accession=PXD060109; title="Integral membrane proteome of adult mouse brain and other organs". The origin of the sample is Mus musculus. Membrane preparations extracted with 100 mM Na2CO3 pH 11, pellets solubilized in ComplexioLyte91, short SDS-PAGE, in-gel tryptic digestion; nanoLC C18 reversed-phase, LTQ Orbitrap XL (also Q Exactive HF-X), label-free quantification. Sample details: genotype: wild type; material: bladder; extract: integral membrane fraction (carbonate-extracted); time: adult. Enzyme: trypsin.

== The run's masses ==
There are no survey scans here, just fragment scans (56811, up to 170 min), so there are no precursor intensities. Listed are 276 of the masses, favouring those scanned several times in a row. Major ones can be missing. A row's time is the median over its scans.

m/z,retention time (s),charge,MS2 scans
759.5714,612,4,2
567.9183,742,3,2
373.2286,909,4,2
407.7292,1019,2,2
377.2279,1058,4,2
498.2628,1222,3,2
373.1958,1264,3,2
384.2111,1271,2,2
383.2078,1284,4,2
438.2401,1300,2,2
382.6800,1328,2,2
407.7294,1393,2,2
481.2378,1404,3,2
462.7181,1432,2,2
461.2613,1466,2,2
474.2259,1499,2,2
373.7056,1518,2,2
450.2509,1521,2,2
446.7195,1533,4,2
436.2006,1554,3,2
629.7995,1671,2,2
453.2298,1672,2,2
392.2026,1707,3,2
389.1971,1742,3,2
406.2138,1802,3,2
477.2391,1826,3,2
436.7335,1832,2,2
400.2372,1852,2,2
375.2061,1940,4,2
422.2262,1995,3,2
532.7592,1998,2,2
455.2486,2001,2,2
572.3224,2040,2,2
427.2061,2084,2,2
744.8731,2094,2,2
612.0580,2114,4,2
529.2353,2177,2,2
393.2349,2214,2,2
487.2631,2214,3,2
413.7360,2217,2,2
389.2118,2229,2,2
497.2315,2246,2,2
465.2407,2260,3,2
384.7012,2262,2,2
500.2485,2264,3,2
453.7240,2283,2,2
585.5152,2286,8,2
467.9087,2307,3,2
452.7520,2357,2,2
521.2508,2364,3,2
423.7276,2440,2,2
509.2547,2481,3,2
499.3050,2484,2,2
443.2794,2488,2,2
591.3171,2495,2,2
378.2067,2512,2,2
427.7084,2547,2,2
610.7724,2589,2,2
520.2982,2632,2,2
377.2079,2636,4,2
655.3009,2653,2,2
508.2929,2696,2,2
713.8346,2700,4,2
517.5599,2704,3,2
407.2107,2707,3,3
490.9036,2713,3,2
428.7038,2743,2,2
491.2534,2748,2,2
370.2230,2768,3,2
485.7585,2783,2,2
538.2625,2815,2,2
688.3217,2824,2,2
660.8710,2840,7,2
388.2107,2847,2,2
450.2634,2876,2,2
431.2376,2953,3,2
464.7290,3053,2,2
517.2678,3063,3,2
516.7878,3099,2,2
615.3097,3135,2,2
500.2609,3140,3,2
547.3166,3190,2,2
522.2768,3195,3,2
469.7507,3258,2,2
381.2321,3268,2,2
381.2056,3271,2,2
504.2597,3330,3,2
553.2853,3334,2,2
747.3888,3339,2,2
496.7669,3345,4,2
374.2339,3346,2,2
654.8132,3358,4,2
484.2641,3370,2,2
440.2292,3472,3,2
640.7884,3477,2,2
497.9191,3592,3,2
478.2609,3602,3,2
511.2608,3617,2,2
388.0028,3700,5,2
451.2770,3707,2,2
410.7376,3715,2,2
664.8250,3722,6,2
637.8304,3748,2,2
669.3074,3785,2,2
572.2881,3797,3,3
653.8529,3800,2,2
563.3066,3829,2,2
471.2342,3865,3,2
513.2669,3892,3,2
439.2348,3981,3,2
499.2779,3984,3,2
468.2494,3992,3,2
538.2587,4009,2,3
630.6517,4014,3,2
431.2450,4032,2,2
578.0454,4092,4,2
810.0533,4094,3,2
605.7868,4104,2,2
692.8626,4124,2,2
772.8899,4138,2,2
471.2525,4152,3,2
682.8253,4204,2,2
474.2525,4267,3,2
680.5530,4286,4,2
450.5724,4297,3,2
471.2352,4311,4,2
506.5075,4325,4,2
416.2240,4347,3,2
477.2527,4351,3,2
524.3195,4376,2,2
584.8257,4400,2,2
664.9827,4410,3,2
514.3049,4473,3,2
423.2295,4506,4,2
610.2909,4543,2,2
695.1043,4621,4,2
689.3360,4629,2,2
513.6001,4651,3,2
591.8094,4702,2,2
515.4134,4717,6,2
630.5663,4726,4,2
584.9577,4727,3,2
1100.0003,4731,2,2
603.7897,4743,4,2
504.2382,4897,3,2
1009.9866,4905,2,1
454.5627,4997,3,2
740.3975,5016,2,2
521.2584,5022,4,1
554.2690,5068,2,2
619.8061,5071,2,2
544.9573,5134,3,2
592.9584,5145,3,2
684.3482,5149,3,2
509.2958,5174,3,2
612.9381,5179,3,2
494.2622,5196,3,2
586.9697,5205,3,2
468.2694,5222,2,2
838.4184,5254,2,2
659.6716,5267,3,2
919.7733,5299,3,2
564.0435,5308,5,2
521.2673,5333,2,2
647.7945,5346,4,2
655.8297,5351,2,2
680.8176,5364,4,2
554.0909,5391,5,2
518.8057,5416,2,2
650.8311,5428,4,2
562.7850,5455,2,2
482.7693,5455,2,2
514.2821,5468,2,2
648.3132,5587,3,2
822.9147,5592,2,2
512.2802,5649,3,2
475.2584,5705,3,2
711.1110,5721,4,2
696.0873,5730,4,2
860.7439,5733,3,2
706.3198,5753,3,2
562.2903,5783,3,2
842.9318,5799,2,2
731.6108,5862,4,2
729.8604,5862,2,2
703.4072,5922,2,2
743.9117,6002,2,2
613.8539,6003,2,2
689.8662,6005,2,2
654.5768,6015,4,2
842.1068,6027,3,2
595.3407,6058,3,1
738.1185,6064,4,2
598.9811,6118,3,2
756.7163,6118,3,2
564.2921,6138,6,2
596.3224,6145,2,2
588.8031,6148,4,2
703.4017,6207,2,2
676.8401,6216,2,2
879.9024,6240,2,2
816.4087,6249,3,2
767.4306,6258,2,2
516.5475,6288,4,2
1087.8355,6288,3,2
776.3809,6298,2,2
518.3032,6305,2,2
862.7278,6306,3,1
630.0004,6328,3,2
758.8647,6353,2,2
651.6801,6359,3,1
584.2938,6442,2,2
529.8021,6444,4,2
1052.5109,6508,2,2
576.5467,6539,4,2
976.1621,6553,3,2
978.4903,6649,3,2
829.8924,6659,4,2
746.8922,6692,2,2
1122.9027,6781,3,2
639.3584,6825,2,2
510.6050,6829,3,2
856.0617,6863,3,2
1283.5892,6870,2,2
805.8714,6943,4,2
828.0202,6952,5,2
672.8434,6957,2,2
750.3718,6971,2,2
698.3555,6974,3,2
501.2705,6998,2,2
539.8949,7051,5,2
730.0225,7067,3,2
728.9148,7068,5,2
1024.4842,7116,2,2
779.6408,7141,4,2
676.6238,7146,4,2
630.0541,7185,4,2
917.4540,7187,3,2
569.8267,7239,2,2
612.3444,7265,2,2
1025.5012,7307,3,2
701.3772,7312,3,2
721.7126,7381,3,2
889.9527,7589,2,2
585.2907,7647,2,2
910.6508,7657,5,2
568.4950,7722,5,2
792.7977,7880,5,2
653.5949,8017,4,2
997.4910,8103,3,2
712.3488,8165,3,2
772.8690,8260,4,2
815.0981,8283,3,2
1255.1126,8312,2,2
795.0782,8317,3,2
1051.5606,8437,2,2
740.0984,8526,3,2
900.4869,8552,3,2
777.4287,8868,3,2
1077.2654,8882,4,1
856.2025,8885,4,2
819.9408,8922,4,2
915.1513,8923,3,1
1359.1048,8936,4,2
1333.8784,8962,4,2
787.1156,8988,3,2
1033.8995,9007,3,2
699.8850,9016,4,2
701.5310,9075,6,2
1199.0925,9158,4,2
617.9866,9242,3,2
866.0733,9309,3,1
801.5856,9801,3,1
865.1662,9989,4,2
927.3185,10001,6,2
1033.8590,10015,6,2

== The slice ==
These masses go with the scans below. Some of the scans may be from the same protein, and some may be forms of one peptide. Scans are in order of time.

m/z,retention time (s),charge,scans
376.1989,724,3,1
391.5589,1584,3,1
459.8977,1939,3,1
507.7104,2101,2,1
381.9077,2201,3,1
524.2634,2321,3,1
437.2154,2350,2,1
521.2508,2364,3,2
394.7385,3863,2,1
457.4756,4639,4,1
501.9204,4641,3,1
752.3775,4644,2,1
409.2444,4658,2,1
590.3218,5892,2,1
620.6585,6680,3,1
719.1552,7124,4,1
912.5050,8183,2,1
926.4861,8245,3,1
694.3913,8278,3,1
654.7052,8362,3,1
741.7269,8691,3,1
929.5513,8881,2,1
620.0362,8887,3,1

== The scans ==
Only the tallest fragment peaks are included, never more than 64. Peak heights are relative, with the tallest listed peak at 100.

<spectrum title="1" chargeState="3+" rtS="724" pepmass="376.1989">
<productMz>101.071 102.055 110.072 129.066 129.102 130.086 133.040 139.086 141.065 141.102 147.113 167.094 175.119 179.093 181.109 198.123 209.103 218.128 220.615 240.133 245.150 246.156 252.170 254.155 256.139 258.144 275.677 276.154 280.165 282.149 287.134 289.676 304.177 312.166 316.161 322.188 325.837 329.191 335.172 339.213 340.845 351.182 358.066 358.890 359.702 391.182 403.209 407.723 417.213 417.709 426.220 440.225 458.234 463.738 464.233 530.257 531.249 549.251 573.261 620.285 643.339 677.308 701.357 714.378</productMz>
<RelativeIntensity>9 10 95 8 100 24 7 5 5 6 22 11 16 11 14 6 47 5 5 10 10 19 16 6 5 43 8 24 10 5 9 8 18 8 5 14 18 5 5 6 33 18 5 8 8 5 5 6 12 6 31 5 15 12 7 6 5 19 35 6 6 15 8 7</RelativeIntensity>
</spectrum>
Peak identities: y1 +K = 147.113 | y2 +E = 276.154 | y3 +D = 391.182 | y5 +GT = 549.251 | y6 +A = 620.285 | y7 +G = 677.308 | y8^2 +K = 403.209 | b2 +HA = 209.103 | b3 +L = 322.188 | b5^2 +KG = 254.155 | b6^2 +A = 289.676 | b9^2 +GTD = 426.220 | y1-H2O = 129.102 | y1-NH3 = 130.086 | y2-H2O = 258.144 | b3-H2O = 304.177 | b5-H2O^2 = 245.150 | b8-H2O^2 = 359.702 | b9-H2O^2 = 417.213 | b9-NH3^2 = 417.709 | a2 = 181.109 | internal-GA-CO = 101.071 | internal-GA = 129.066 | internal-GAGT = 287.134 | imm E = 102.055 | imm H = 110.072
ID: HALKGAGTDEK
Estimated confidence: secure, 99%
Alternative assignments: nothing close

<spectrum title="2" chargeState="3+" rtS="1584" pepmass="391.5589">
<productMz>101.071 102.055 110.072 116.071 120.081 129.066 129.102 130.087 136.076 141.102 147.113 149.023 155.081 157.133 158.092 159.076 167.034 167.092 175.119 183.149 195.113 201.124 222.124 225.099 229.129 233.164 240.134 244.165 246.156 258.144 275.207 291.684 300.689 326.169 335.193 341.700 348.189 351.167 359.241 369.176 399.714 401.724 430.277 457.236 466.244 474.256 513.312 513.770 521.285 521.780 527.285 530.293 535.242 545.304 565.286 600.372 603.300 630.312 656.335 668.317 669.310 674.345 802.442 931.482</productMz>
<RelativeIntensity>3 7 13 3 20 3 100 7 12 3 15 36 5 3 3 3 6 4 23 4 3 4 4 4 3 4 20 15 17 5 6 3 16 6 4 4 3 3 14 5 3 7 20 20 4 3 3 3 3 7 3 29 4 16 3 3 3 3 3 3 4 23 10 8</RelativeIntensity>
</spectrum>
Peak identities: y1 +R = 175.119 | y2 +A = 246.156 | y3 +L = 359.241 | y4 +A = 430.277 | y5 +D = 545.304 | y6 +E = 674.345 | y7 +K = 802.442 | y7^2 = 401.724 | y8 +E = 931.482 | y8^2 = 466.244 | y9^2 +K = 530.293 | y1-NH3 = 158.092 | y2-NH3 = 229.129 | y6-H2O = 656.335 | y8-H2O^2 = 457.236 | y9-H2O^2 = 521.285 | y9-NH3^2 = 521.780 | imm E = 102.055
ID: LKEKEDALAR
Estimated confidence: secure, 99%
Alternative assignments: nothing close

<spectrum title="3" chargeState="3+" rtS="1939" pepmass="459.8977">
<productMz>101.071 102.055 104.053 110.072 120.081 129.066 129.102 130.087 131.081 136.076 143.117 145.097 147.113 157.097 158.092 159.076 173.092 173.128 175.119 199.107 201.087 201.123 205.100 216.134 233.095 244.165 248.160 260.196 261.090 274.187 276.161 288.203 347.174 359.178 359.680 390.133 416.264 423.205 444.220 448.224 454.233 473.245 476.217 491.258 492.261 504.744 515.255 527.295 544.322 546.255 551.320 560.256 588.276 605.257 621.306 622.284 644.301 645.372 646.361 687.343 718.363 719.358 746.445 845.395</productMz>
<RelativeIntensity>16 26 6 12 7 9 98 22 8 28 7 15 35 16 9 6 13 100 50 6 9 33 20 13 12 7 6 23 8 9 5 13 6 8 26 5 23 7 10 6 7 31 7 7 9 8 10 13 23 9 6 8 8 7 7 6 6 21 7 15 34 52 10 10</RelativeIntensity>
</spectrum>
Peak identities: y1 +R = 175.119 | y2 +I = 288.203 | y3 +Q = 416.264 | y4 +Q = 544.322 | y5 +T = 645.372 | b2 +SK = 216.134 | b3 +M = 347.174 | b4 +E = 476.217 | b5 +E = 605.257 | y1-NH3 = 158.092 | y4-NH3 = 527.295 | b2-NH3 = 199.107 | a4 = 448.224 | imm Q = 101.071 | imm E = 102.055 | imm M = 104.053
ID: SKMEEQTQQIR
Estimated confidence: secure, 99%
Alternative assignments: nothing close

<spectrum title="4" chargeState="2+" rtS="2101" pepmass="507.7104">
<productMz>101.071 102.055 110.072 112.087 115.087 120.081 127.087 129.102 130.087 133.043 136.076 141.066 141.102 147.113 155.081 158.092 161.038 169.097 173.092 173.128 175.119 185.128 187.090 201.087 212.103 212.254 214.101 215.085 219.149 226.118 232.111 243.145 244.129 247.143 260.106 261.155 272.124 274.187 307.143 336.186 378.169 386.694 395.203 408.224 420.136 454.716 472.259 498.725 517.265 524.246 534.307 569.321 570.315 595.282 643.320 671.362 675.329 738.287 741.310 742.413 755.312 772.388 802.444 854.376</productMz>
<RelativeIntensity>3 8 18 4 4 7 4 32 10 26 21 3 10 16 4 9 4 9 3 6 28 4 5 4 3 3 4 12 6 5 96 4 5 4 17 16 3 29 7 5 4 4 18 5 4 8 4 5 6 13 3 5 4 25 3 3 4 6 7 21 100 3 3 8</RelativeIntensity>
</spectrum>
Peak identities: y1 +R = 175.119 | y3 +GY = 395.203 | y4 +E = 524.246 | y5 +A = 595.282 | y6 +C[Carbamidomethyl] = 755.312 | y7 +V = 854.376 | b2 +C[Carbamidomethyl]V = 260.106 | b3 +C[Carbamidomethyl] = 420.136 | y1-NH3 = 158.092 | y6-NH3 = 738.287 | a1 = 133.043 | a2 = 232.111 | internal-AE-CO = 173.092 | internal-AE = 201.087 | imm E = 102.055 | imm R-NH3 = 112.087 | imm Y = 136.076
ID: C[Carbamidomethyl]VC[Carbamidomethyl]AEGYR
Estimated confidence: secure, 99%
Alternative assignments: nothing close

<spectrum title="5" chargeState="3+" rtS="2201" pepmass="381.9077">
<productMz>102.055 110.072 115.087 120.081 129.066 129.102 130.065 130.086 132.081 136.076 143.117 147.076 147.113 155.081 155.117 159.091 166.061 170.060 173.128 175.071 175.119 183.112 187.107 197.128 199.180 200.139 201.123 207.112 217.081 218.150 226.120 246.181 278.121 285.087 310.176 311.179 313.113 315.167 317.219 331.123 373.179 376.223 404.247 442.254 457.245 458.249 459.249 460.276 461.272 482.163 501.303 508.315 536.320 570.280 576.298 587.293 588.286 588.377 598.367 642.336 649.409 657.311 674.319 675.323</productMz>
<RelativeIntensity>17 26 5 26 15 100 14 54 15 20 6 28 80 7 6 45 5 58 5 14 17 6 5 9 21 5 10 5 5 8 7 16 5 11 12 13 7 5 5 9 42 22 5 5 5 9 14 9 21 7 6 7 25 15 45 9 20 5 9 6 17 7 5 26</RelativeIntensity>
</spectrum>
Peak identities: y1 +K = 147.113 | y2 +V = 246.181 | y3^2 +V = 173.128 | y4 +D = 460.276 | y5 +K = 588.377 | y10^2 = 508.315 | b2 +KA = 200.139 | y1-H2O = 129.102 | y1-NH3 = 130.086 | b2-NH3 = 183.112
ID: KAATALKDVVK
Estimated confidence: secure, 99%
Alternative assignments: nothing close

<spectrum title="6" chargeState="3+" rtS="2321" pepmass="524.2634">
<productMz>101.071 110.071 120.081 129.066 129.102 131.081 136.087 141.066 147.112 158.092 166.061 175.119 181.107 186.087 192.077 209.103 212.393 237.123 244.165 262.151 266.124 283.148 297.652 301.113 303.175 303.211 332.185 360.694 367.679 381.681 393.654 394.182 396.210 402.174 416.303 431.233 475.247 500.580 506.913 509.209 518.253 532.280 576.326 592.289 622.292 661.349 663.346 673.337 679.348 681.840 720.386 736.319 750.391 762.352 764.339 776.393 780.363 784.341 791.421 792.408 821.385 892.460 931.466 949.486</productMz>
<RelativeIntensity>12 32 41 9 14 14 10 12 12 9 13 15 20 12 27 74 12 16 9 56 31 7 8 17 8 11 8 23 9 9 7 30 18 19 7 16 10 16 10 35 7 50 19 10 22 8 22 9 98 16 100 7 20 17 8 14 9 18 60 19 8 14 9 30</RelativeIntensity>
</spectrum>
Peak identities: y1 +K = 147.112 | y2 +R = 303.211 | y4 +C[Carbamidomethyl]L = 576.326 | y5^2 +S = 332.185 | y6 +G = 720.386 | y6^2 = 360.694 | y7 +A = 791.421 | y7^2 = 396.210 | y8 +T = 892.460 | y9 +G = 949.486 | y9^2 = 475.247 | y13^2 = 681.840 | y14^3 +H = 500.580 | b2 +AH = 209.103 | b3 +G = 266.124 | b4 +Q = 394.182 | b5 +D = 509.209 | b6 +L = 622.292 | b8 +GT = 780.363 | y1-H2O = 129.102 | y9-H2O = 931.466 | b8-H2O = 762.352 | b8-H2O^2 = 381.681 | a2 = 181.107 | prec-H2O^3 = 518.253 | internal-GQ-CO = 158.092 | internal-GQ = 186.087 | internal-GQD = 301.113 | imm Q = 101.071 | imm H = 110.071
ID: AHGQDLGTAGSC[Carbamidomethyl]LRK
Estimated confidence: secure, 99%
Alternative assignments: nothing close
Looks chimeric with: GAHQPDNTAFTQQR, charge 3, m/z 524.25; its peaks: b2 = 129.066 | y1 = 175.119 | y2 = 303.175 | y3 = 431.233 | y4 = 532.280 | y5 = 679.348 | y6 = 750.391

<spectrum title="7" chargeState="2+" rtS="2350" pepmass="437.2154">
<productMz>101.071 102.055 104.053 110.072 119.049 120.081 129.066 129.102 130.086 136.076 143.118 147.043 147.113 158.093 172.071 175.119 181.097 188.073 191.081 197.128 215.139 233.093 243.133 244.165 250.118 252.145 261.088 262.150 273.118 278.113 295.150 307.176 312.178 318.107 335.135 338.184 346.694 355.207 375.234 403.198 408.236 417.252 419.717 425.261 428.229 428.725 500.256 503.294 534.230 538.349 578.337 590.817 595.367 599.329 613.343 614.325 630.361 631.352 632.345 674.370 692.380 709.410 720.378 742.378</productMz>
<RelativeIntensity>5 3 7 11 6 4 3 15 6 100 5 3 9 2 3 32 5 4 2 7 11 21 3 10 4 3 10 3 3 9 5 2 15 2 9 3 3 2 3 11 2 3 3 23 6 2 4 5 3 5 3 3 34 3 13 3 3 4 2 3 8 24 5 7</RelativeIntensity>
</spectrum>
Peak identities: y1 +R = 175.119 | y4 +NNP = 500.256 | y5 +L = 613.343 | y5^2 = 307.176 | y6 +E = 742.378 | b2 +ME = 261.088 | y1-NH3 = 158.093 | a2 = 233.093 | imm E = 102.055 | imm M = 104.053
ID: MELNNPR
Estimated confidence: secure, 98%
Alternative assignments: nothing close
Looks chimeric with: YNGLIHR, charge 2, m/z 436.74; its peaks: b2 = 278.113 | y2 = 312.178 | b3 = 335.135 | y3 = 425.261 | y4 = 538.349 | y5 = 595.367 | y6 = 709.410

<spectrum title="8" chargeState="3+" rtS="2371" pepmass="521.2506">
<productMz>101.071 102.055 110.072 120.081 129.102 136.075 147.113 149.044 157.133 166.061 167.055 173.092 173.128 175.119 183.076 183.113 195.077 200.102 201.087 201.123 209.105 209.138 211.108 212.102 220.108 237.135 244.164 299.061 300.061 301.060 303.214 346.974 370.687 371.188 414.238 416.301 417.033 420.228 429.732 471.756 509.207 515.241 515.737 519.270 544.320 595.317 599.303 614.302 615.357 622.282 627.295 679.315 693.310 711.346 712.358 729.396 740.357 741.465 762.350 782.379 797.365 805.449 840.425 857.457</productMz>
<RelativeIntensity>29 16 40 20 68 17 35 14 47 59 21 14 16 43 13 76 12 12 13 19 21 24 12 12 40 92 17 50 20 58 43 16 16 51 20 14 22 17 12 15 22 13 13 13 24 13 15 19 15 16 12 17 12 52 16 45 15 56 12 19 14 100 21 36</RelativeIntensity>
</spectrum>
Relative to scan 6, the neutral mass is about 9.04 Da lighter. Shared peaks include that scan's b2, b5, b6, y1 and y2. Moved by the same mass: scan 6's y6 to 711.346, y7 to 782.379.
Peak identities: y1 +K = 147.113 | y2 +R = 303.214 | y3 +L = 416.301 | y6 +GSC[Trioxidation] = 711.346 | y7 +A = 782.379 | b2 +AH = 209.105 | b5 +GQD = 509.207 | b6 +L = 622.282 | b7 +G = 679.315 | y1-H2O = 129.102 | b8-H2O = 762.350 | prec-H2O^3 = 515.241 | imm Q = 101.071 | imm H = 110.072
ID: AHGQDLGTAGSC[Trioxidation]LRK
Estimated confidence: probable, 85%
Alternative assignments: nothing close

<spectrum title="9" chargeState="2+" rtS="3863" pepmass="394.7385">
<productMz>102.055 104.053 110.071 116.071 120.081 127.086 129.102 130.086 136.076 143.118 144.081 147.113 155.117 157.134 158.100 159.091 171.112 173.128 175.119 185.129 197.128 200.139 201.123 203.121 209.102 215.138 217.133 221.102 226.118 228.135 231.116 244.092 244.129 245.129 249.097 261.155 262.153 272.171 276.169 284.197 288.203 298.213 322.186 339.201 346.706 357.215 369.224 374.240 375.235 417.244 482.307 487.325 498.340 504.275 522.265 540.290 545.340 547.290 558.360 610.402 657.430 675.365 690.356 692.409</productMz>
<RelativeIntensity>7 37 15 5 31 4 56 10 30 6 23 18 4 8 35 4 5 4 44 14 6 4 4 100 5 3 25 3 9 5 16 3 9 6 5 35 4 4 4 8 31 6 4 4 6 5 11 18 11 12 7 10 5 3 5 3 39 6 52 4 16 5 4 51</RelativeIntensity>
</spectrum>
Peak identities: y1 +K = 147.113 | y2 +N = 261.155 | y3 +L = 374.240 | y4 +L = 487.325 | y5 +A = 558.360 | y6 +V = 657.430 | b2 +MV = 231.116 | y1-H2O = 129.102 | y1-NH3 = 130.086 | y2-NH3 = 244.129 | y3-NH3 = 357.215 | a2 = 203.121 | internal-VAL = 284.197 | internal-ALL = 298.213 | imm M = 104.053
ID: MVALLNK
Estimated confidence: secure, 99%
Alternative assignments: nothing close

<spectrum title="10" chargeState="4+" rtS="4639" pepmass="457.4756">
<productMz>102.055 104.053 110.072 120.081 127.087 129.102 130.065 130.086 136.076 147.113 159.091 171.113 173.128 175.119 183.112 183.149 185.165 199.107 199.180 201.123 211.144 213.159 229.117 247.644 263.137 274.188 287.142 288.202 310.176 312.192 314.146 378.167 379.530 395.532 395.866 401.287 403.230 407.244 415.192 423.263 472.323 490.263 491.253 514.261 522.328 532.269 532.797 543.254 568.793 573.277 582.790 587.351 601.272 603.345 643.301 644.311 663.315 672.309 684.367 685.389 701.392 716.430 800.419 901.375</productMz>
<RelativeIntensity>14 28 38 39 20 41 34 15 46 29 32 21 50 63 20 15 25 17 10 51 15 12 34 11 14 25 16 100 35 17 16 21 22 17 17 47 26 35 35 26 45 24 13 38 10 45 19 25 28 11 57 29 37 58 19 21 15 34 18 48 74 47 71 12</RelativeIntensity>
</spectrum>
Peak identities: y1 +R = 175.119 | y2 +V = 274.188 | y3 +E = 403.230 | y4 +E = 532.269 | y5 +M = 663.315 | y8^2 +REH = 543.254 | y9^3 +V = 395.532 | b4 = 514.261 | b5 +E = 643.301 | b9^2 = 582.790 | imm E = 102.055 | imm M = 104.053 | imm H = 110.072 | y9^3 13C = 395.866
ID: DRLEEVREHMEEVR
Estimated confidence: secure, 99%
Alternative assignments: nothing close
Looks chimeric with: REEWANDALLR, charge 3, m/z 458.24; its peaks: y2 = 288.202 | y3 = 401.287 | b3 = 415.192 | y4 = 472.323 | y5 = 587.351 | b4 = 601.272 | b5 = 672.309 | y6 = 701.392 | b7 = 901.375

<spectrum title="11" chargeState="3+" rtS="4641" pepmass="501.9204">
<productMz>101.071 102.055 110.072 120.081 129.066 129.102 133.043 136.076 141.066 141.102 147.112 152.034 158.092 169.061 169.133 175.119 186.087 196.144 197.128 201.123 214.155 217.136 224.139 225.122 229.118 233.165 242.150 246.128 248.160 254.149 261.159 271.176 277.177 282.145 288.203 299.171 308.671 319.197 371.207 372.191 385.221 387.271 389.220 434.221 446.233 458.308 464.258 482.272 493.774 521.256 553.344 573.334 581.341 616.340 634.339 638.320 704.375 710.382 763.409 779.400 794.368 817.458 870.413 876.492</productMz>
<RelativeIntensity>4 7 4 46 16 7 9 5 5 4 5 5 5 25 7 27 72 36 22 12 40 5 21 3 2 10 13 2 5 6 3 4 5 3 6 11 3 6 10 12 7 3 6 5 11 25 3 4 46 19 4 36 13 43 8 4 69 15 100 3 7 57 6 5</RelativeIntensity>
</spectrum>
Peak identities: y1 +K = 147.112 | y2 +T = 248.160 | y3 +A = 319.197 | y4 +D = 434.221 | y5 +S = 521.256 | y6 +L = 634.339 | y7 +C[Carbamidomethyl] = 794.368 | y11^2 = 638.320 | b2 +DL = 229.118 | b3 +R = 385.221 | b4 +P = 482.272 | b5 +V = 581.341 | b6 +E = 710.382 | b7 +C[Carbamidomethyl] = 870.413 | y1-H2O = 129.102 | y6-H2O^2 = 308.671 | b4-H2O = 464.258 | a2 = 201.123 | a5 = 553.344 | imm E = 102.055 | imm C(cam) = 133.043
ID: DLRPVEC[Carbamidomethyl]LSDATK
Estimated confidence: secure, 99%
Alternative assignments: nothing close
Looks chimeric with: GQIMDAVIR, charge 2, m/z 501.77; its peaks: y1 = 175.119 | b2 = 186.087 | y2 = 288.203 | b3 = 299.171 | y3 = 387.271 | y4 = 458.308 | y5 = 573.334 | y6 = 704.375 | y7 = 817.458

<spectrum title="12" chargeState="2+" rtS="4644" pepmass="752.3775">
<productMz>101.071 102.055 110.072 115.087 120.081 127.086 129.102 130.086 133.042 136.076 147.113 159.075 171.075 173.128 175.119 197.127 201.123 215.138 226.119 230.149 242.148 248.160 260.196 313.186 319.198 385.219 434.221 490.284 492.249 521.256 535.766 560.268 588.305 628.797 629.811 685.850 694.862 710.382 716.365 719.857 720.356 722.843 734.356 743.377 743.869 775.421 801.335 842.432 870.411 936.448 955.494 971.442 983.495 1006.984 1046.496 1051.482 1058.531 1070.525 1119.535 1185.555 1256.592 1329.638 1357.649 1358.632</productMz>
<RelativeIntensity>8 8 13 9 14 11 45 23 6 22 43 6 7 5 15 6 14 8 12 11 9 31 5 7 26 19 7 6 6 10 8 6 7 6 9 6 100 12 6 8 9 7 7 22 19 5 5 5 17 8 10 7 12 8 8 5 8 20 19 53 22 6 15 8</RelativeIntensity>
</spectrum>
The same neutral mass as scan 11, at another charge and at about the same time. Shared peaks include scan 11's b3, b6, b7, y1, y2, y3, y4 and y5.
Peak identities: y1 +K = 147.113 | y2 +T = 248.160 | y3 +A = 319.198 | y4 +D = 434.221 | y5 +S = 521.256 | y10 = 1119.535 | y10^2 = 560.268 | y12^2 +LR = 694.862 | b3 +DLR = 385.219 | b6 +PVE = 710.382 | b7 +C[Carbamidomethyl] = 870.411 | b8 +L = 983.495 | b8^2 = 492.249 | b9 +S = 1070.525 | b9^2 = 535.766 | b10 +D = 1185.555 | b11 +A = 1256.592 | b11^2 = 628.797 | b12 +T = 1357.649 | y1-H2O = 129.102 | y1-NH3 = 130.086 | y2-H2O = 230.149 | y11-NH3^2 = 629.811 | y12-H2O^2 = 685.850 | a2 = 201.123 | a8 = 955.494 | a12 = 1329.638 | prec-H2O^2 = 743.377 | prec-NH3^2 = 743.869 | internal-PV = 197.127 | imm E = 102.055 | imm C(cam) = 133.042
ID: DLRPVEC[Carbamidomethyl]LSDATK
Estimated confidence: secure, 99%
Alternative assignments: nothing close

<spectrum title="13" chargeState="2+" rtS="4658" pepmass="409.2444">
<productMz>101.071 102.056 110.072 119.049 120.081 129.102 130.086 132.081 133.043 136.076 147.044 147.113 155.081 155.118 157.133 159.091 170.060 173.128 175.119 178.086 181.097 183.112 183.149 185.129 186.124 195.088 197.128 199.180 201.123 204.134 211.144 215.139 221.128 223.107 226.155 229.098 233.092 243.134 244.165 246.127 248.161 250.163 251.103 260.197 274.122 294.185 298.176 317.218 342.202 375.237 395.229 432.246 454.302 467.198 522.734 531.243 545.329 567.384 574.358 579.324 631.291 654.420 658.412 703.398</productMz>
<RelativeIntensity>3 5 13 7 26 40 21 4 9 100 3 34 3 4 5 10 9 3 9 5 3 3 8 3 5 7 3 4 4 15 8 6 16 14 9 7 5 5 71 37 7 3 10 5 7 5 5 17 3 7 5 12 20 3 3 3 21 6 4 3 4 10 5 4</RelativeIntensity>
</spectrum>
Peak identities: y1 +K = 147.113 | y2 +P = 244.165 | y4 +PI = 454.302 | y5 +I = 567.384 | y6 +S = 654.420 | b2 +YS = 251.103 | y1-H2O = 129.102 | y1-NH3 = 130.086 | y2-H2O = 226.155 | b2-H2O = 233.092 | a2 = 223.107 | internal-SI-CO = 173.128 | internal-SI-H2O = 183.112 | internal-IP-CO = 183.149 | internal-SI = 201.123 | internal-IP = 211.144 | internal-SIP = 298.176 | imm Y = 136.076
ID: YSIPIPK
Estimated confidence: secure, 98%
Alternative assignments: nothing close

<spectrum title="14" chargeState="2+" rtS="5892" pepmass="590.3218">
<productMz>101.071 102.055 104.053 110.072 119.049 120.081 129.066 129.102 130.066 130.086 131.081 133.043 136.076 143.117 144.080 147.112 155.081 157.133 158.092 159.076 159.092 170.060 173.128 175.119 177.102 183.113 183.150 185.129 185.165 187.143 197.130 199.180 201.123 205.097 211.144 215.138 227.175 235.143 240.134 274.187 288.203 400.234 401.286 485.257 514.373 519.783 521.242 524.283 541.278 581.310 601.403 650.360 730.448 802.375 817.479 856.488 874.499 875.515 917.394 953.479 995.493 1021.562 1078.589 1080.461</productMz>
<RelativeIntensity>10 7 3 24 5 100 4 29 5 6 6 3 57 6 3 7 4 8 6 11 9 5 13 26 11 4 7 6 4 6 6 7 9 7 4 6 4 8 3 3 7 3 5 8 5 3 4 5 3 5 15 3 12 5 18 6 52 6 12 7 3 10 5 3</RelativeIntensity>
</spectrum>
Peak identities: y1 +R = 175.119 | y2 +L = 288.203 | y3 +L = 401.286 | y4 +L = 514.373 | y5 +S = 601.403 | y6 +E = 730.448 | y7 +S = 817.479 | y8 +G = 874.499 | y9 +F = 1021.562 | y10 +G = 1078.589 | b2 +TG = 159.076 | y1-NH3 = 158.092 | y7-H2O^2 = 400.234 | y8-H2O = 856.488 | a2 = 131.081 | prec-H2O^2 = 581.310 | internal-SL-CO = 173.128 | internal-GF-CO = 177.102 | internal-SL-H2O = 183.113 | internal-LL-CO = 199.180 | internal-SL = 201.123 | internal-GF = 205.097 | internal-LL = 227.175 | imm E = 102.055 | imm F = 120.081
ID: TGFGSESLLLR
Estimated confidence: secure, 99%
Alternative assignments: nothing close

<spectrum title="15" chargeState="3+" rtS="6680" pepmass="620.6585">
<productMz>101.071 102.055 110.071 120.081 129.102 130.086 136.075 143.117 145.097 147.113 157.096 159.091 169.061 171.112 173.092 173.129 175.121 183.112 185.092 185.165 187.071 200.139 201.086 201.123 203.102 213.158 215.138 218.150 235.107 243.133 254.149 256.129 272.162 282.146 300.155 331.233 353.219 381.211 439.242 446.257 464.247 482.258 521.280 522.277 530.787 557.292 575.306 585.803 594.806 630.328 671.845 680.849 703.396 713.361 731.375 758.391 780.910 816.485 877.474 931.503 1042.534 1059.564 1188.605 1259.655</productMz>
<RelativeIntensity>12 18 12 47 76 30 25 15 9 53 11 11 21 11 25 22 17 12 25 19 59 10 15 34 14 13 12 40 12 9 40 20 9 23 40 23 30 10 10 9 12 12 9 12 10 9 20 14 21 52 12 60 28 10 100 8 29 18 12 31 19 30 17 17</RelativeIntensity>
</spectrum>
Peak identities: y1 +K = 147.113 | y2 +A = 218.150 | y3 +I = 331.233 | y4 +D = 446.257 | y5 +E = 575.306 | y6 +K = 703.396 | y7 +I = 816.485 | y8 +D = 931.503 | y9 +Q = 1059.564 | y10 +E = 1188.605 | y10^2 = 594.806 | y11 +A = 1259.655 | y11^2 = 630.328 | y12^2 +T = 680.849 | y13^2 +T = 731.375 | y14^2 +V = 780.910 | b2 +EG = 187.071 | b3 +I = 300.155 | y1-H2O = 129.102 | y1-NH3 = 130.086 | y2-H2O = 200.139 | y2-NH3 = 201.123 | y5-H2O = 557.292 | y9-NH3 = 1042.534 | y9-H2O^2 = 521.280 | y10-H2O^2 = 585.803 | y12-H2O^2 = 671.845 | b2-H2O = 169.061 | b3-H2O = 282.146 | b4-H2O = 381.211 | b5-H2O = 482.258 | a1 = 102.055 | a3 = 272.162 | internal-GI-CO = 143.117 | internal-TA-CO = 145.097 | internal-GI = 171.112 | internal-TA = 173.092 | internal-TT-H2O = 185.092 | internal-IV-CO = 185.165 | internal-AE = 201.086 | internal-TT = 203.102 | internal-IV = 213.158 | imm Q = 101.071
ID: EGIVTTAEQDIKEDIAK
Estimated confidence: secure, 99%
Alternative assignments: nothing close

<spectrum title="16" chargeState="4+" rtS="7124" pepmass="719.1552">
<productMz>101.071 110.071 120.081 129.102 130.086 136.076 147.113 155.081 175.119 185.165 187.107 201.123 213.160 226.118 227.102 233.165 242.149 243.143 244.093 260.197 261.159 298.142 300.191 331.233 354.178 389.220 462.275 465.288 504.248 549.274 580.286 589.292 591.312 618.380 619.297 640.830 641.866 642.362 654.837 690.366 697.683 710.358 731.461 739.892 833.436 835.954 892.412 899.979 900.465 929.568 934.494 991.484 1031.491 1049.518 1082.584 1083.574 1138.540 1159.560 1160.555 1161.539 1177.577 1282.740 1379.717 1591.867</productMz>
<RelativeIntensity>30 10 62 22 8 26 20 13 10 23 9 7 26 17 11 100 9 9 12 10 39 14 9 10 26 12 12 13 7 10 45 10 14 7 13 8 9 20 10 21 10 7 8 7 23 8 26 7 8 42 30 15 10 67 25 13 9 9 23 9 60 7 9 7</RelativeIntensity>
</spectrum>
Peak identities: y1 +K = 147.113 | y6 = 618.380 | y7 +L = 731.461 | y9 +PT = 929.568 | y9^2 = 465.288 | y13 = 1282.740 | y13^2 = 641.866 | b2 +VL = 213.160 | b9 = 1082.584 | b11^2 +PE = 654.837 | b12 +A = 1379.717 | b12^2 = 690.366 | b13^2 +V = 739.892 | b14 +L = 1591.867 | y1-H2O = 129.102 | y1-NH3 = 130.086 | y4-NH3^2 = 201.123 | b15-H2O^2 = 835.954 | b17-H2O^2 = 899.979 | a2 = 185.165 | internal-PGA = 226.118 | internal-PEA = 298.142 | internal-PGAQ = 354.178 | imm Q = 101.071
ID: VLVQVREEEPEAVLPGAQPTLISAISK
Estimated confidence: probable, 90%
Alternative assignments: nothing close
Looks chimeric with: FLQDTIEEMALK, charge 2, m/z 719.37; its peaks: y2 = 260.197 | b2 = 261.159 | y3 = 331.233 | b3 = 389.220 | y4 = 462.275 | b4 = 504.248 | y5 = 591.312 | y8 = 934.494 | y9 = 1049.518 | y10 = 1177.577

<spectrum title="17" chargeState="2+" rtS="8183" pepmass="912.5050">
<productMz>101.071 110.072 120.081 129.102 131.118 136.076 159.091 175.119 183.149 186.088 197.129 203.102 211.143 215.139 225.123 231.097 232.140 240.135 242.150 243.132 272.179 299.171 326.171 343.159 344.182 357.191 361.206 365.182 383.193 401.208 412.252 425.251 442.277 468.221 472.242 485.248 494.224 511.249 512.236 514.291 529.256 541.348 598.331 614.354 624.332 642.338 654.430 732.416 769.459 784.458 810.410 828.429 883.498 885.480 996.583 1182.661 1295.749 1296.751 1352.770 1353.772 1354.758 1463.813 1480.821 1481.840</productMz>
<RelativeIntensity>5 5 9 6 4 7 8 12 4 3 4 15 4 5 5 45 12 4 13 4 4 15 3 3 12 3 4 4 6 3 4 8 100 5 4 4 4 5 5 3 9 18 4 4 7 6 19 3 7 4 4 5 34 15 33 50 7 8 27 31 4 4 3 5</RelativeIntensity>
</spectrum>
Peak identities: y1 +R = 175.119 | y2 +G = 232.140 | y4 +PI = 442.277 | y5 +V = 541.348 | y6 +I = 654.430 | y7 +D = 769.459 | y8 +N = 883.498 | y9 +I = 996.583 | y10 +W = 1182.661 | y11 +L = 1295.749 | y12 +G = 1352.770 | y13 +Q = 1480.821 | b2 +TE = 231.097 | b3 +L = 344.182 | b4 +Q = 472.242 | b5 +G = 529.256 | b6 +L = 642.338 | b7 +W = 828.429 | y4-NH3 = 425.251 | y13-NH3 = 1463.813 | b3-H2O = 326.171 | b5-H2O = 511.249 | b5-NH3 = 512.236 | b6-H2O = 624.332 | b7-H2O = 810.410 | a2 = 203.102 | a6 = 614.354 | internal-PI-CO = 183.149 | internal-QG = 186.088 | internal-VP = 197.129 | internal-PI = 211.143 | internal-EL-CO = 215.139 | internal-EL-H2O = 225.123 | internal-LQ = 242.150 | internal-EL = 243.132 | internal-LQG = 299.171 | internal-IND = 343.159 | internal-GLW = 357.191 | internal-LQGL = 412.252 | internal-QGLW = 485.248 | imm Q = 101.071 | imm W = 159.091 | y11 13C = 1296.751 | y12 13C = 1353.772
ID: TELQGLWINDIVPIGR
Estimated confidence: secure, 99%
Alternative assignments: nothing close

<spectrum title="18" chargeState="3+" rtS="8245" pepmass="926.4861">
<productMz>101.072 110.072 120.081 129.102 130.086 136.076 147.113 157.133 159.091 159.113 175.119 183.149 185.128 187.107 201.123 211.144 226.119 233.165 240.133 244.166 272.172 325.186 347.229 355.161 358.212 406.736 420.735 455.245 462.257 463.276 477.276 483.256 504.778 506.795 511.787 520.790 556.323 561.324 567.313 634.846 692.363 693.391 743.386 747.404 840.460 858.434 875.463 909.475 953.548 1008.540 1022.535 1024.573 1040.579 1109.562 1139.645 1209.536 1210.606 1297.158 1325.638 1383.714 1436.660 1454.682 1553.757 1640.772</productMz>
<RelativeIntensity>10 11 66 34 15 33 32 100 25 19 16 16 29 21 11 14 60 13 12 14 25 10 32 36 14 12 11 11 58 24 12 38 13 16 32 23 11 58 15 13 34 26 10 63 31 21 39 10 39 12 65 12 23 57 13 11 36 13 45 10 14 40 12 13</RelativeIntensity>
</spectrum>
Peak identities: y1 +K = 147.113 | y3 +SL = 347.229 | y4 +D = 462.257 | y5 +V = 561.324 | y6 +W = 747.404 | y7 +Q = 875.463 | y8 +F = 1022.535 | y9 +S = 1109.562 | y10 +T = 1210.606 | y11 +D = 1325.638 | y12 +E = 1454.682 | y13 +V = 1553.757 | y14 +S = 1640.772 | y22^2 = 1297.158 | b2 +AI = 185.128 | b9 = 1024.573 | y1-H2O = 129.102 | y1-NH3 = 130.086 | y7-NH3 = 858.434 | y12-H2O = 1436.660 | b6-H2O^2 = 325.186 | a2 = 157.133 | internal-SV-CO = 159.113 | internal-IP-CO = 183.149 | internal-SV = 187.107 | internal-LS = 201.123 | internal-IP = 211.144 | internal-PQ = 226.119 | internal-PQE = 355.161 | internal-PIF = 358.212 | internal-PQEK = 483.256 | internal-PQEKPI = 693.391 | imm Q = 101.072 | imm F = 120.081 | imm W = 159.091
ID: AIPQEKPIFLSVEDTSFQWVDSLK
Estimated confidence: secure, 99%
Alternative assignments: nothing close

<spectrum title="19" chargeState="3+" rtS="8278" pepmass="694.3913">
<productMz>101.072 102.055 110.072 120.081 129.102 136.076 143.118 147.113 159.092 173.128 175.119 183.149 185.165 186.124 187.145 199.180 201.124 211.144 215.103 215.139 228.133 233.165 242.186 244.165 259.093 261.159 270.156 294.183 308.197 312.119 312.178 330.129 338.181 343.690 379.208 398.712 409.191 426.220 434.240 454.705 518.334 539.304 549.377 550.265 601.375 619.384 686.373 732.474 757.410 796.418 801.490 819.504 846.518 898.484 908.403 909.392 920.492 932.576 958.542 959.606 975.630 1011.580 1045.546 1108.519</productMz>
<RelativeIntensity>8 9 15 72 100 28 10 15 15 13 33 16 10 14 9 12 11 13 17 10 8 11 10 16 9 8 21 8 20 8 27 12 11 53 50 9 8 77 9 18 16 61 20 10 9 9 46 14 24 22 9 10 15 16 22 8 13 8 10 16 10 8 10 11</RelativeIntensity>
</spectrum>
Peak identities: y1 +R = 175.119 | y2 +H = 312.178 | y3 +N = 426.220 | y4 +L = 539.304 | y4^2 = 270.156 | y5 +F = 686.373 | y5^2 = 343.690 | y6 +A = 757.410 | y6^2 = 379.208 | y7 +C[Trioxidation] = 908.403 | y7^2 = 454.705 | y9 +SL = 1108.519 | y16^2 = 920.492 | b2 +KL = 242.186 | b5 +PPL = 549.377 | y3-NH3 = 409.191 | internal-LS-CO = 173.128 | internal-LP-CO = 183.149 | internal-LT-CO = 187.145 | internal-LS = 201.124 | internal-LP = 211.144 | internal-LT = 215.139 | internal-LN = 228.133 | internal-FL-CO = 233.165 | internal-FL = 261.159 | internal-LPP = 308.197 | internal-PPLPL = 518.334 | internal-PPLPLT = 619.384 | imm H = 110.072 | imm F = 120.081
ID: KLPPLPLTLSLC[Trioxidation]AFLNHR
Estimated confidence: probable, 90%
Alternative assignments: nothing close

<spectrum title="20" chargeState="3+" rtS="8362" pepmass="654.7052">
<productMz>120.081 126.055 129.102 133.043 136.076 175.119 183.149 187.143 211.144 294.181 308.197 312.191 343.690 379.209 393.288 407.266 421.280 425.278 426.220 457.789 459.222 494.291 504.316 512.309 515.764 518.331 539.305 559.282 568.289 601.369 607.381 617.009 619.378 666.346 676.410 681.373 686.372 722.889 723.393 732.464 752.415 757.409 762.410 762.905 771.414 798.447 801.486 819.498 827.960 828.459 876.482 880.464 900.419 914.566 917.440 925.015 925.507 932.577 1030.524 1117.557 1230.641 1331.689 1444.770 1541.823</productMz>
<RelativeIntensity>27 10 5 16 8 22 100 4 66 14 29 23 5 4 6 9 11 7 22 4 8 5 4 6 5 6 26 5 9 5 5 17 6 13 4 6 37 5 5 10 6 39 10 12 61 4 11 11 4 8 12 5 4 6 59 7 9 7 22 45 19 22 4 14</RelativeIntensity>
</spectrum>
Against scan 19, this peptide measures about 119.06 Da lighter. Recurring here: that scan's y1, y3, y4, y5, y5^2, y6 and y6^2.
Peak identities: y1 +R = 175.119 | y3 +NH = 426.220 | y4 +L = 539.305 | y5 +F = 686.372 | y5^2 = 343.690 | y6 +A = 757.409 | y6^2 = 379.209 | y7 +C[Carbamidomethyl] = 917.440 | y7^2 = 459.222 | y8 +L = 1030.524 | y8^2 = 515.764 | y9 +S = 1117.557 | y9^2 = 559.282 | y10 +L = 1230.641 | y11 +T = 1331.689 | y11^2 = 666.346 | y12 +L = 1444.770 | y12^2 = 722.889 | y13 +P = 1541.823 | y13^2 = 771.414 | y14^2 +L = 827.960 | y15^2 +P = 876.482 | y16^2 +P = 925.015 | y16^3 = 617.009 | b2 +LP = 211.144 | b3 +P = 308.197 | b4 +L = 421.280 | b5 +P = 518.331 | b7 +LT = 732.464 | b9 +LS = 932.577 | y7-NH3 = 900.419 | y13-H2O^2 = 762.410 | y13-NH3^2 = 762.905 | b9-H2O = 914.566 | a2 = 183.149 | a4 = 393.288 | internal-PLT-H2O = 294.181 | internal-PLT = 312.191 | internal-LPLT = 425.278 | internal-PLTLS = 512.309 | internal-PPLPLT = 619.378 | imm F = 120.081 | imm C(cam) = 133.043 | y12^2 13C = 723.393
ID: LPPLPLTLSLC[Carbamidomethyl]AFLNHR
Estimated confidence: secure, 99%
Alternative assignments: nothing close

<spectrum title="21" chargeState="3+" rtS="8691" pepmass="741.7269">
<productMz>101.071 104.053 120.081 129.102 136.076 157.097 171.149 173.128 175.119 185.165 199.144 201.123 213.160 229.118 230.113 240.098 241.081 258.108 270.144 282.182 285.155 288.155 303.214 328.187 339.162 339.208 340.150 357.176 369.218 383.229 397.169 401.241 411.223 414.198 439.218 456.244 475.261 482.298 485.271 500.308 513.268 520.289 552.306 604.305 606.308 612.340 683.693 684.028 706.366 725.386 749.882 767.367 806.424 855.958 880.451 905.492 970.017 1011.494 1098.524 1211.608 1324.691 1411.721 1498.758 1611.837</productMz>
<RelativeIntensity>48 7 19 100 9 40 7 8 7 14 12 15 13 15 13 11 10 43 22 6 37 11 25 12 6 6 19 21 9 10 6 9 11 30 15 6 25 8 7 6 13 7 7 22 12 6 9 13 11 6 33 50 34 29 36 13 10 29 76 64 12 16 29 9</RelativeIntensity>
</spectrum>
Peak identities: y2 +RK = 303.214 | y4 +GD = 475.261 | y5 +E = 604.305 | y6 +Y = 767.367 | y7 +L = 880.451 | y8 +M = 1011.494 | y9 +S = 1098.524 | y10 +L = 1211.608 | y10^2 = 606.308 | y11 +I = 1324.691 | y12 +S = 1411.721 | y12^2 = 706.366 | y13 +S = 1498.758 | y13^2 = 749.882 | y14 +L = 1611.837 | y14^2 = 806.424 | y15^2 +V = 855.958 | y16^2 +V = 905.492 | y17^2 +E = 970.017 | b2 +GV = 157.097 | b3 +Q = 285.155 | b4 +E = 414.198 | b5 +V = 513.268 | b6 +V = 612.340 | b4-NH3 = 397.169 | a2 = 129.102 | a5 = 485.271 | internal-VV-CO = 171.149 | internal-LS-CO = 173.128 | internal-VL-CO = 185.165 | internal-VV = 199.144 | internal-LS = 201.123 | internal-VL = 213.160 | internal-EV = 229.118 | internal-QE-CO = 230.113 | internal-QE-H2O = 240.098 | internal-QE = 258.108 | internal-LSS-H2O = 270.144 | internal-LSS = 288.155 | internal-EVV = 328.187 | internal-VQE = 357.176 | internal-LSSI = 401.241 | internal-VQEV = 456.244 | imm Q = 101.071 | imm M = 104.053 | imm Y = 136.076
ID: GVQEVVLSSILSMLYEGDRK
Estimated confidence: secure, 99%
Alternative assignments: nothing close

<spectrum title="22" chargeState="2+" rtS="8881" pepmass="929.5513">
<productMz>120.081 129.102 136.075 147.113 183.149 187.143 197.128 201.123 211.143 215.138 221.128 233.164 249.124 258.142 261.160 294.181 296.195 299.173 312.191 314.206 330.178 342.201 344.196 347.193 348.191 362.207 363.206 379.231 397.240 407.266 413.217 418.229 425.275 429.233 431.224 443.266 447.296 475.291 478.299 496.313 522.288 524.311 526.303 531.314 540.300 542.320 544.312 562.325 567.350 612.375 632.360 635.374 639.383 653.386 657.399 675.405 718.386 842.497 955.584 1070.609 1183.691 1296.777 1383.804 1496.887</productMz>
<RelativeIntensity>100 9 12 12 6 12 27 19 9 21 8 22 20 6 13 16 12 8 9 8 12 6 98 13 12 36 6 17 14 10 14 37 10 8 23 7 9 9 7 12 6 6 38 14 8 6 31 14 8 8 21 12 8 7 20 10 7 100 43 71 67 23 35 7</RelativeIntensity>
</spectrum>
Peak identities: y1 +K = 147.113 | y3 +AE = 347.193 | y4 +A = 418.229 | y5 +I = 531.314 | y6 +T = 632.360 | y8 +PL = 842.497 | y9 +L = 955.584 | y9^2 = 478.299 | y10 +D = 1070.609 | y11 +L = 1183.691 | y12 +L = 1296.777 | y13 +S = 1383.804 | y14 +L = 1496.887 | b2 +LT = 215.138 | b3 +F = 362.207 | b4 +L = 475.291 | b5 +S = 562.325 | b6 +L = 675.405 | y1-H2O = 129.102 | y2-H2O = 258.142 | b2-H2O = 197.128 | b3-H2O = 344.196 | b5-H2O = 544.312 | b6-H2O = 657.399 | a2 = 187.143 | a4 = 447.296 | internal-LP-CO = 183.149 | internal-LS = 201.123 | internal-LP = 211.143 | internal-TF-CO = 221.128 | internal-FL-CO = 233.164 | internal-TF = 249.124 | internal-FL = 261.160 | internal-PLT-H2O = 294.181 | internal-LSL-H2O = 296.195 | internal-PLT = 312.191 | internal-LSL = 314.206 | internal-FLS-H2O = 330.178 | internal-LLD = 342.201 | internal-FLS = 348.191 | internal-LPLT = 425.275 | internal-SLLD = 429.233 | internal-PLTIA = 496.313 | internal-PLTIAA = 567.350 | imm F = 120.081
ID: LTFLSLLDLPLTIAAEK
Estimated confidence: secure, 99%
Alternative assignments: nothing close

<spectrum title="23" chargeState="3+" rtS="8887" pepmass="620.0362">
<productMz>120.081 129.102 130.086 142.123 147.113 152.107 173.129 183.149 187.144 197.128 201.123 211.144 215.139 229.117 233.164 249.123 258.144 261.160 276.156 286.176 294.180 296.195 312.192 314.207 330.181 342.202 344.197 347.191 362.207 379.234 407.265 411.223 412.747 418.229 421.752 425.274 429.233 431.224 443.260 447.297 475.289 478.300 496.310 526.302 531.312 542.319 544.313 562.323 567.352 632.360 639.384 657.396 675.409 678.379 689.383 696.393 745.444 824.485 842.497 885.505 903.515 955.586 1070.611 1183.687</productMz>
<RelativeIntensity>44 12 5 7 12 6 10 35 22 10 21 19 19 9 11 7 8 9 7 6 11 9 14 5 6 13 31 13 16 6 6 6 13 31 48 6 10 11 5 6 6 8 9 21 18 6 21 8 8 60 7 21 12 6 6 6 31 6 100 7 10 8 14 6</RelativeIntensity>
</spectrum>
The same neutral mass as scan 22, at another charge and at about the same time. Shared peaks include scan 22's y4, y5, y6, y8, y9, y9^2, y10 and y11.
Peak identities: y1 +K = 147.113 | y2 +E = 276.156 | y3 +A = 347.191 | y4 +A = 418.229 | y5 +I = 531.312 | y6 +T = 632.360 | y7 +L = 745.444 | y8 +P = 842.497 | y8^2 = 421.752 | y9 +L = 955.586 | y9^2 = 478.300 | y10 +D = 1070.611 | y11 +L = 1183.687 | b2 +LT = 215.139 | b3 +F = 362.207 | b4 +L = 475.289 | b5 +S = 562.323 | b6 +L = 675.409 | b8 +LD = 903.515 | y1-H2O = 129.102 | y1-NH3 = 130.086 | y2-H2O = 258.144 | y8-H2O = 824.485 | y8-H2O^2 = 412.747 | b2-H2O = 197.128 | b3-H2O = 344.197 | b5-H2O = 544.313 | b6-H2O = 657.396 | b8-H2O = 885.505 | a2 = 187.144 | a4 = 447.297 | internal-LS-CO = 173.129 | internal-LP-CO = 183.149 | internal-LS = 201.123 | internal-LP = 211.144 | internal-LD = 229.117 | internal-FL-CO = 233.164 | internal-TF = 249.123 | internal-FL = 261.160 | internal-TIA = 286.176 | internal-PLT-H2O = 294.180 | internal-LSL-H2O = 296.195 | internal-PLT = 312.192 | internal-LSL = 314.207 | internal-LLD = 342.202 | internal-LPLT = 425.274 | internal-SLLD = 429.233 | internal-PLTIA = 496.310 | internal-PLTIAA = 567.352 | imm F = 120.081
ID: LTFLSLLDLPLTIAAEK
Estimated confidence: secure, 99%
Alternative assignments: nothing close

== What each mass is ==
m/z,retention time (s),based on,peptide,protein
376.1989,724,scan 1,HALKGAGTDEK,Anxa5
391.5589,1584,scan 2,LKEKEDALAR,Dnajc1
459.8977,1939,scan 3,SKMEEQTQQIR,Apoe
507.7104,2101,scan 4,C[Carbamidomethyl]VC[Carbamidomethyl]AEGYR,Creld1
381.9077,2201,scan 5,KAATALKDVVK,Pdia6
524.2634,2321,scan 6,AHGQDLGTAGSC[Carbamidomethyl]LRK,Col4a1
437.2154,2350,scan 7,MELNNPR,Gsdmc2 (or a close relative)
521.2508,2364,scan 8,AHGQDLGTAGSC[Trioxidation]LRK,Col4a1
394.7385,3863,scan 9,MVALLNK,Ctnnb1
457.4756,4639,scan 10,DRLEEVREHMEEVR,Apoe
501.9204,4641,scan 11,DLRPVEC[Carbamidomethyl]LSDATK,Gsdmc2 (or a close relative)
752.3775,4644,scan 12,DLRPVEC[Carbamidomethyl]LSDATK,Gsdmc2 (or a close relative)
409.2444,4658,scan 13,YSIPIPK,Gsdmc2 (or a close relative)
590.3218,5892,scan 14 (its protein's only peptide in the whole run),TGFGSESLLLR,Atp10b (rests on one peptide)
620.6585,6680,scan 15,EGIVTTAEQDIKEDIAK,Trap1
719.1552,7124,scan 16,VLVQVREEEPEAVLPGAQPTLISAISK,Fasn
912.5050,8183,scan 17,TELQGLWINDIVPIGR,Gsdmc2
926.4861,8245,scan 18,AIPQEKPIFLSVEDTSFQWVDSLK,Fasn
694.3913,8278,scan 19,KLPPLPLTLSLC[Trioxidation]AFLNHR,Tomm40
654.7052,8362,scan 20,LPPLPLTLSLC[Carbamidomethyl]AFLNHR,Tomm40
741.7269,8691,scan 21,GVQEVVLSSILSMLYEGDRK,Gsdmc2
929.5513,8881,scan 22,LTFLSLLDLPLTIAAEK,Tap2
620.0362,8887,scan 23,LTFLSLLDLPLTIAAEK,Tap2

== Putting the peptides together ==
- Scans 3 and 10: 2 peptides of Apolipoprotein E (Apoe, P08226). These scans cover residues 237-261 of its 311 residues.
- Scans 7, 11, 12, 13, 17 and 21: 5 peptides of Gasdermin-C2 (Gsdmc2, Q2KHK6). These scans cover residues 20-32, 194-200, 249-264, 293-312 and 434-440 of its 480 residues. 3 of the peptides could also come from a close relative.
- Scans 16 and 18: 2 peptides of Fatty acid synthase (Fasn, P19096). These scans cover residues 1400-1423 and 1845-1871 of its 2504 residues.
- Scans 19 and 20: 2 peptides of Mitochondrial import receptor subunit TOM40 homolog (Tomm40, Q9QYA2). These scans cover residues 331-348 of its 361 residues.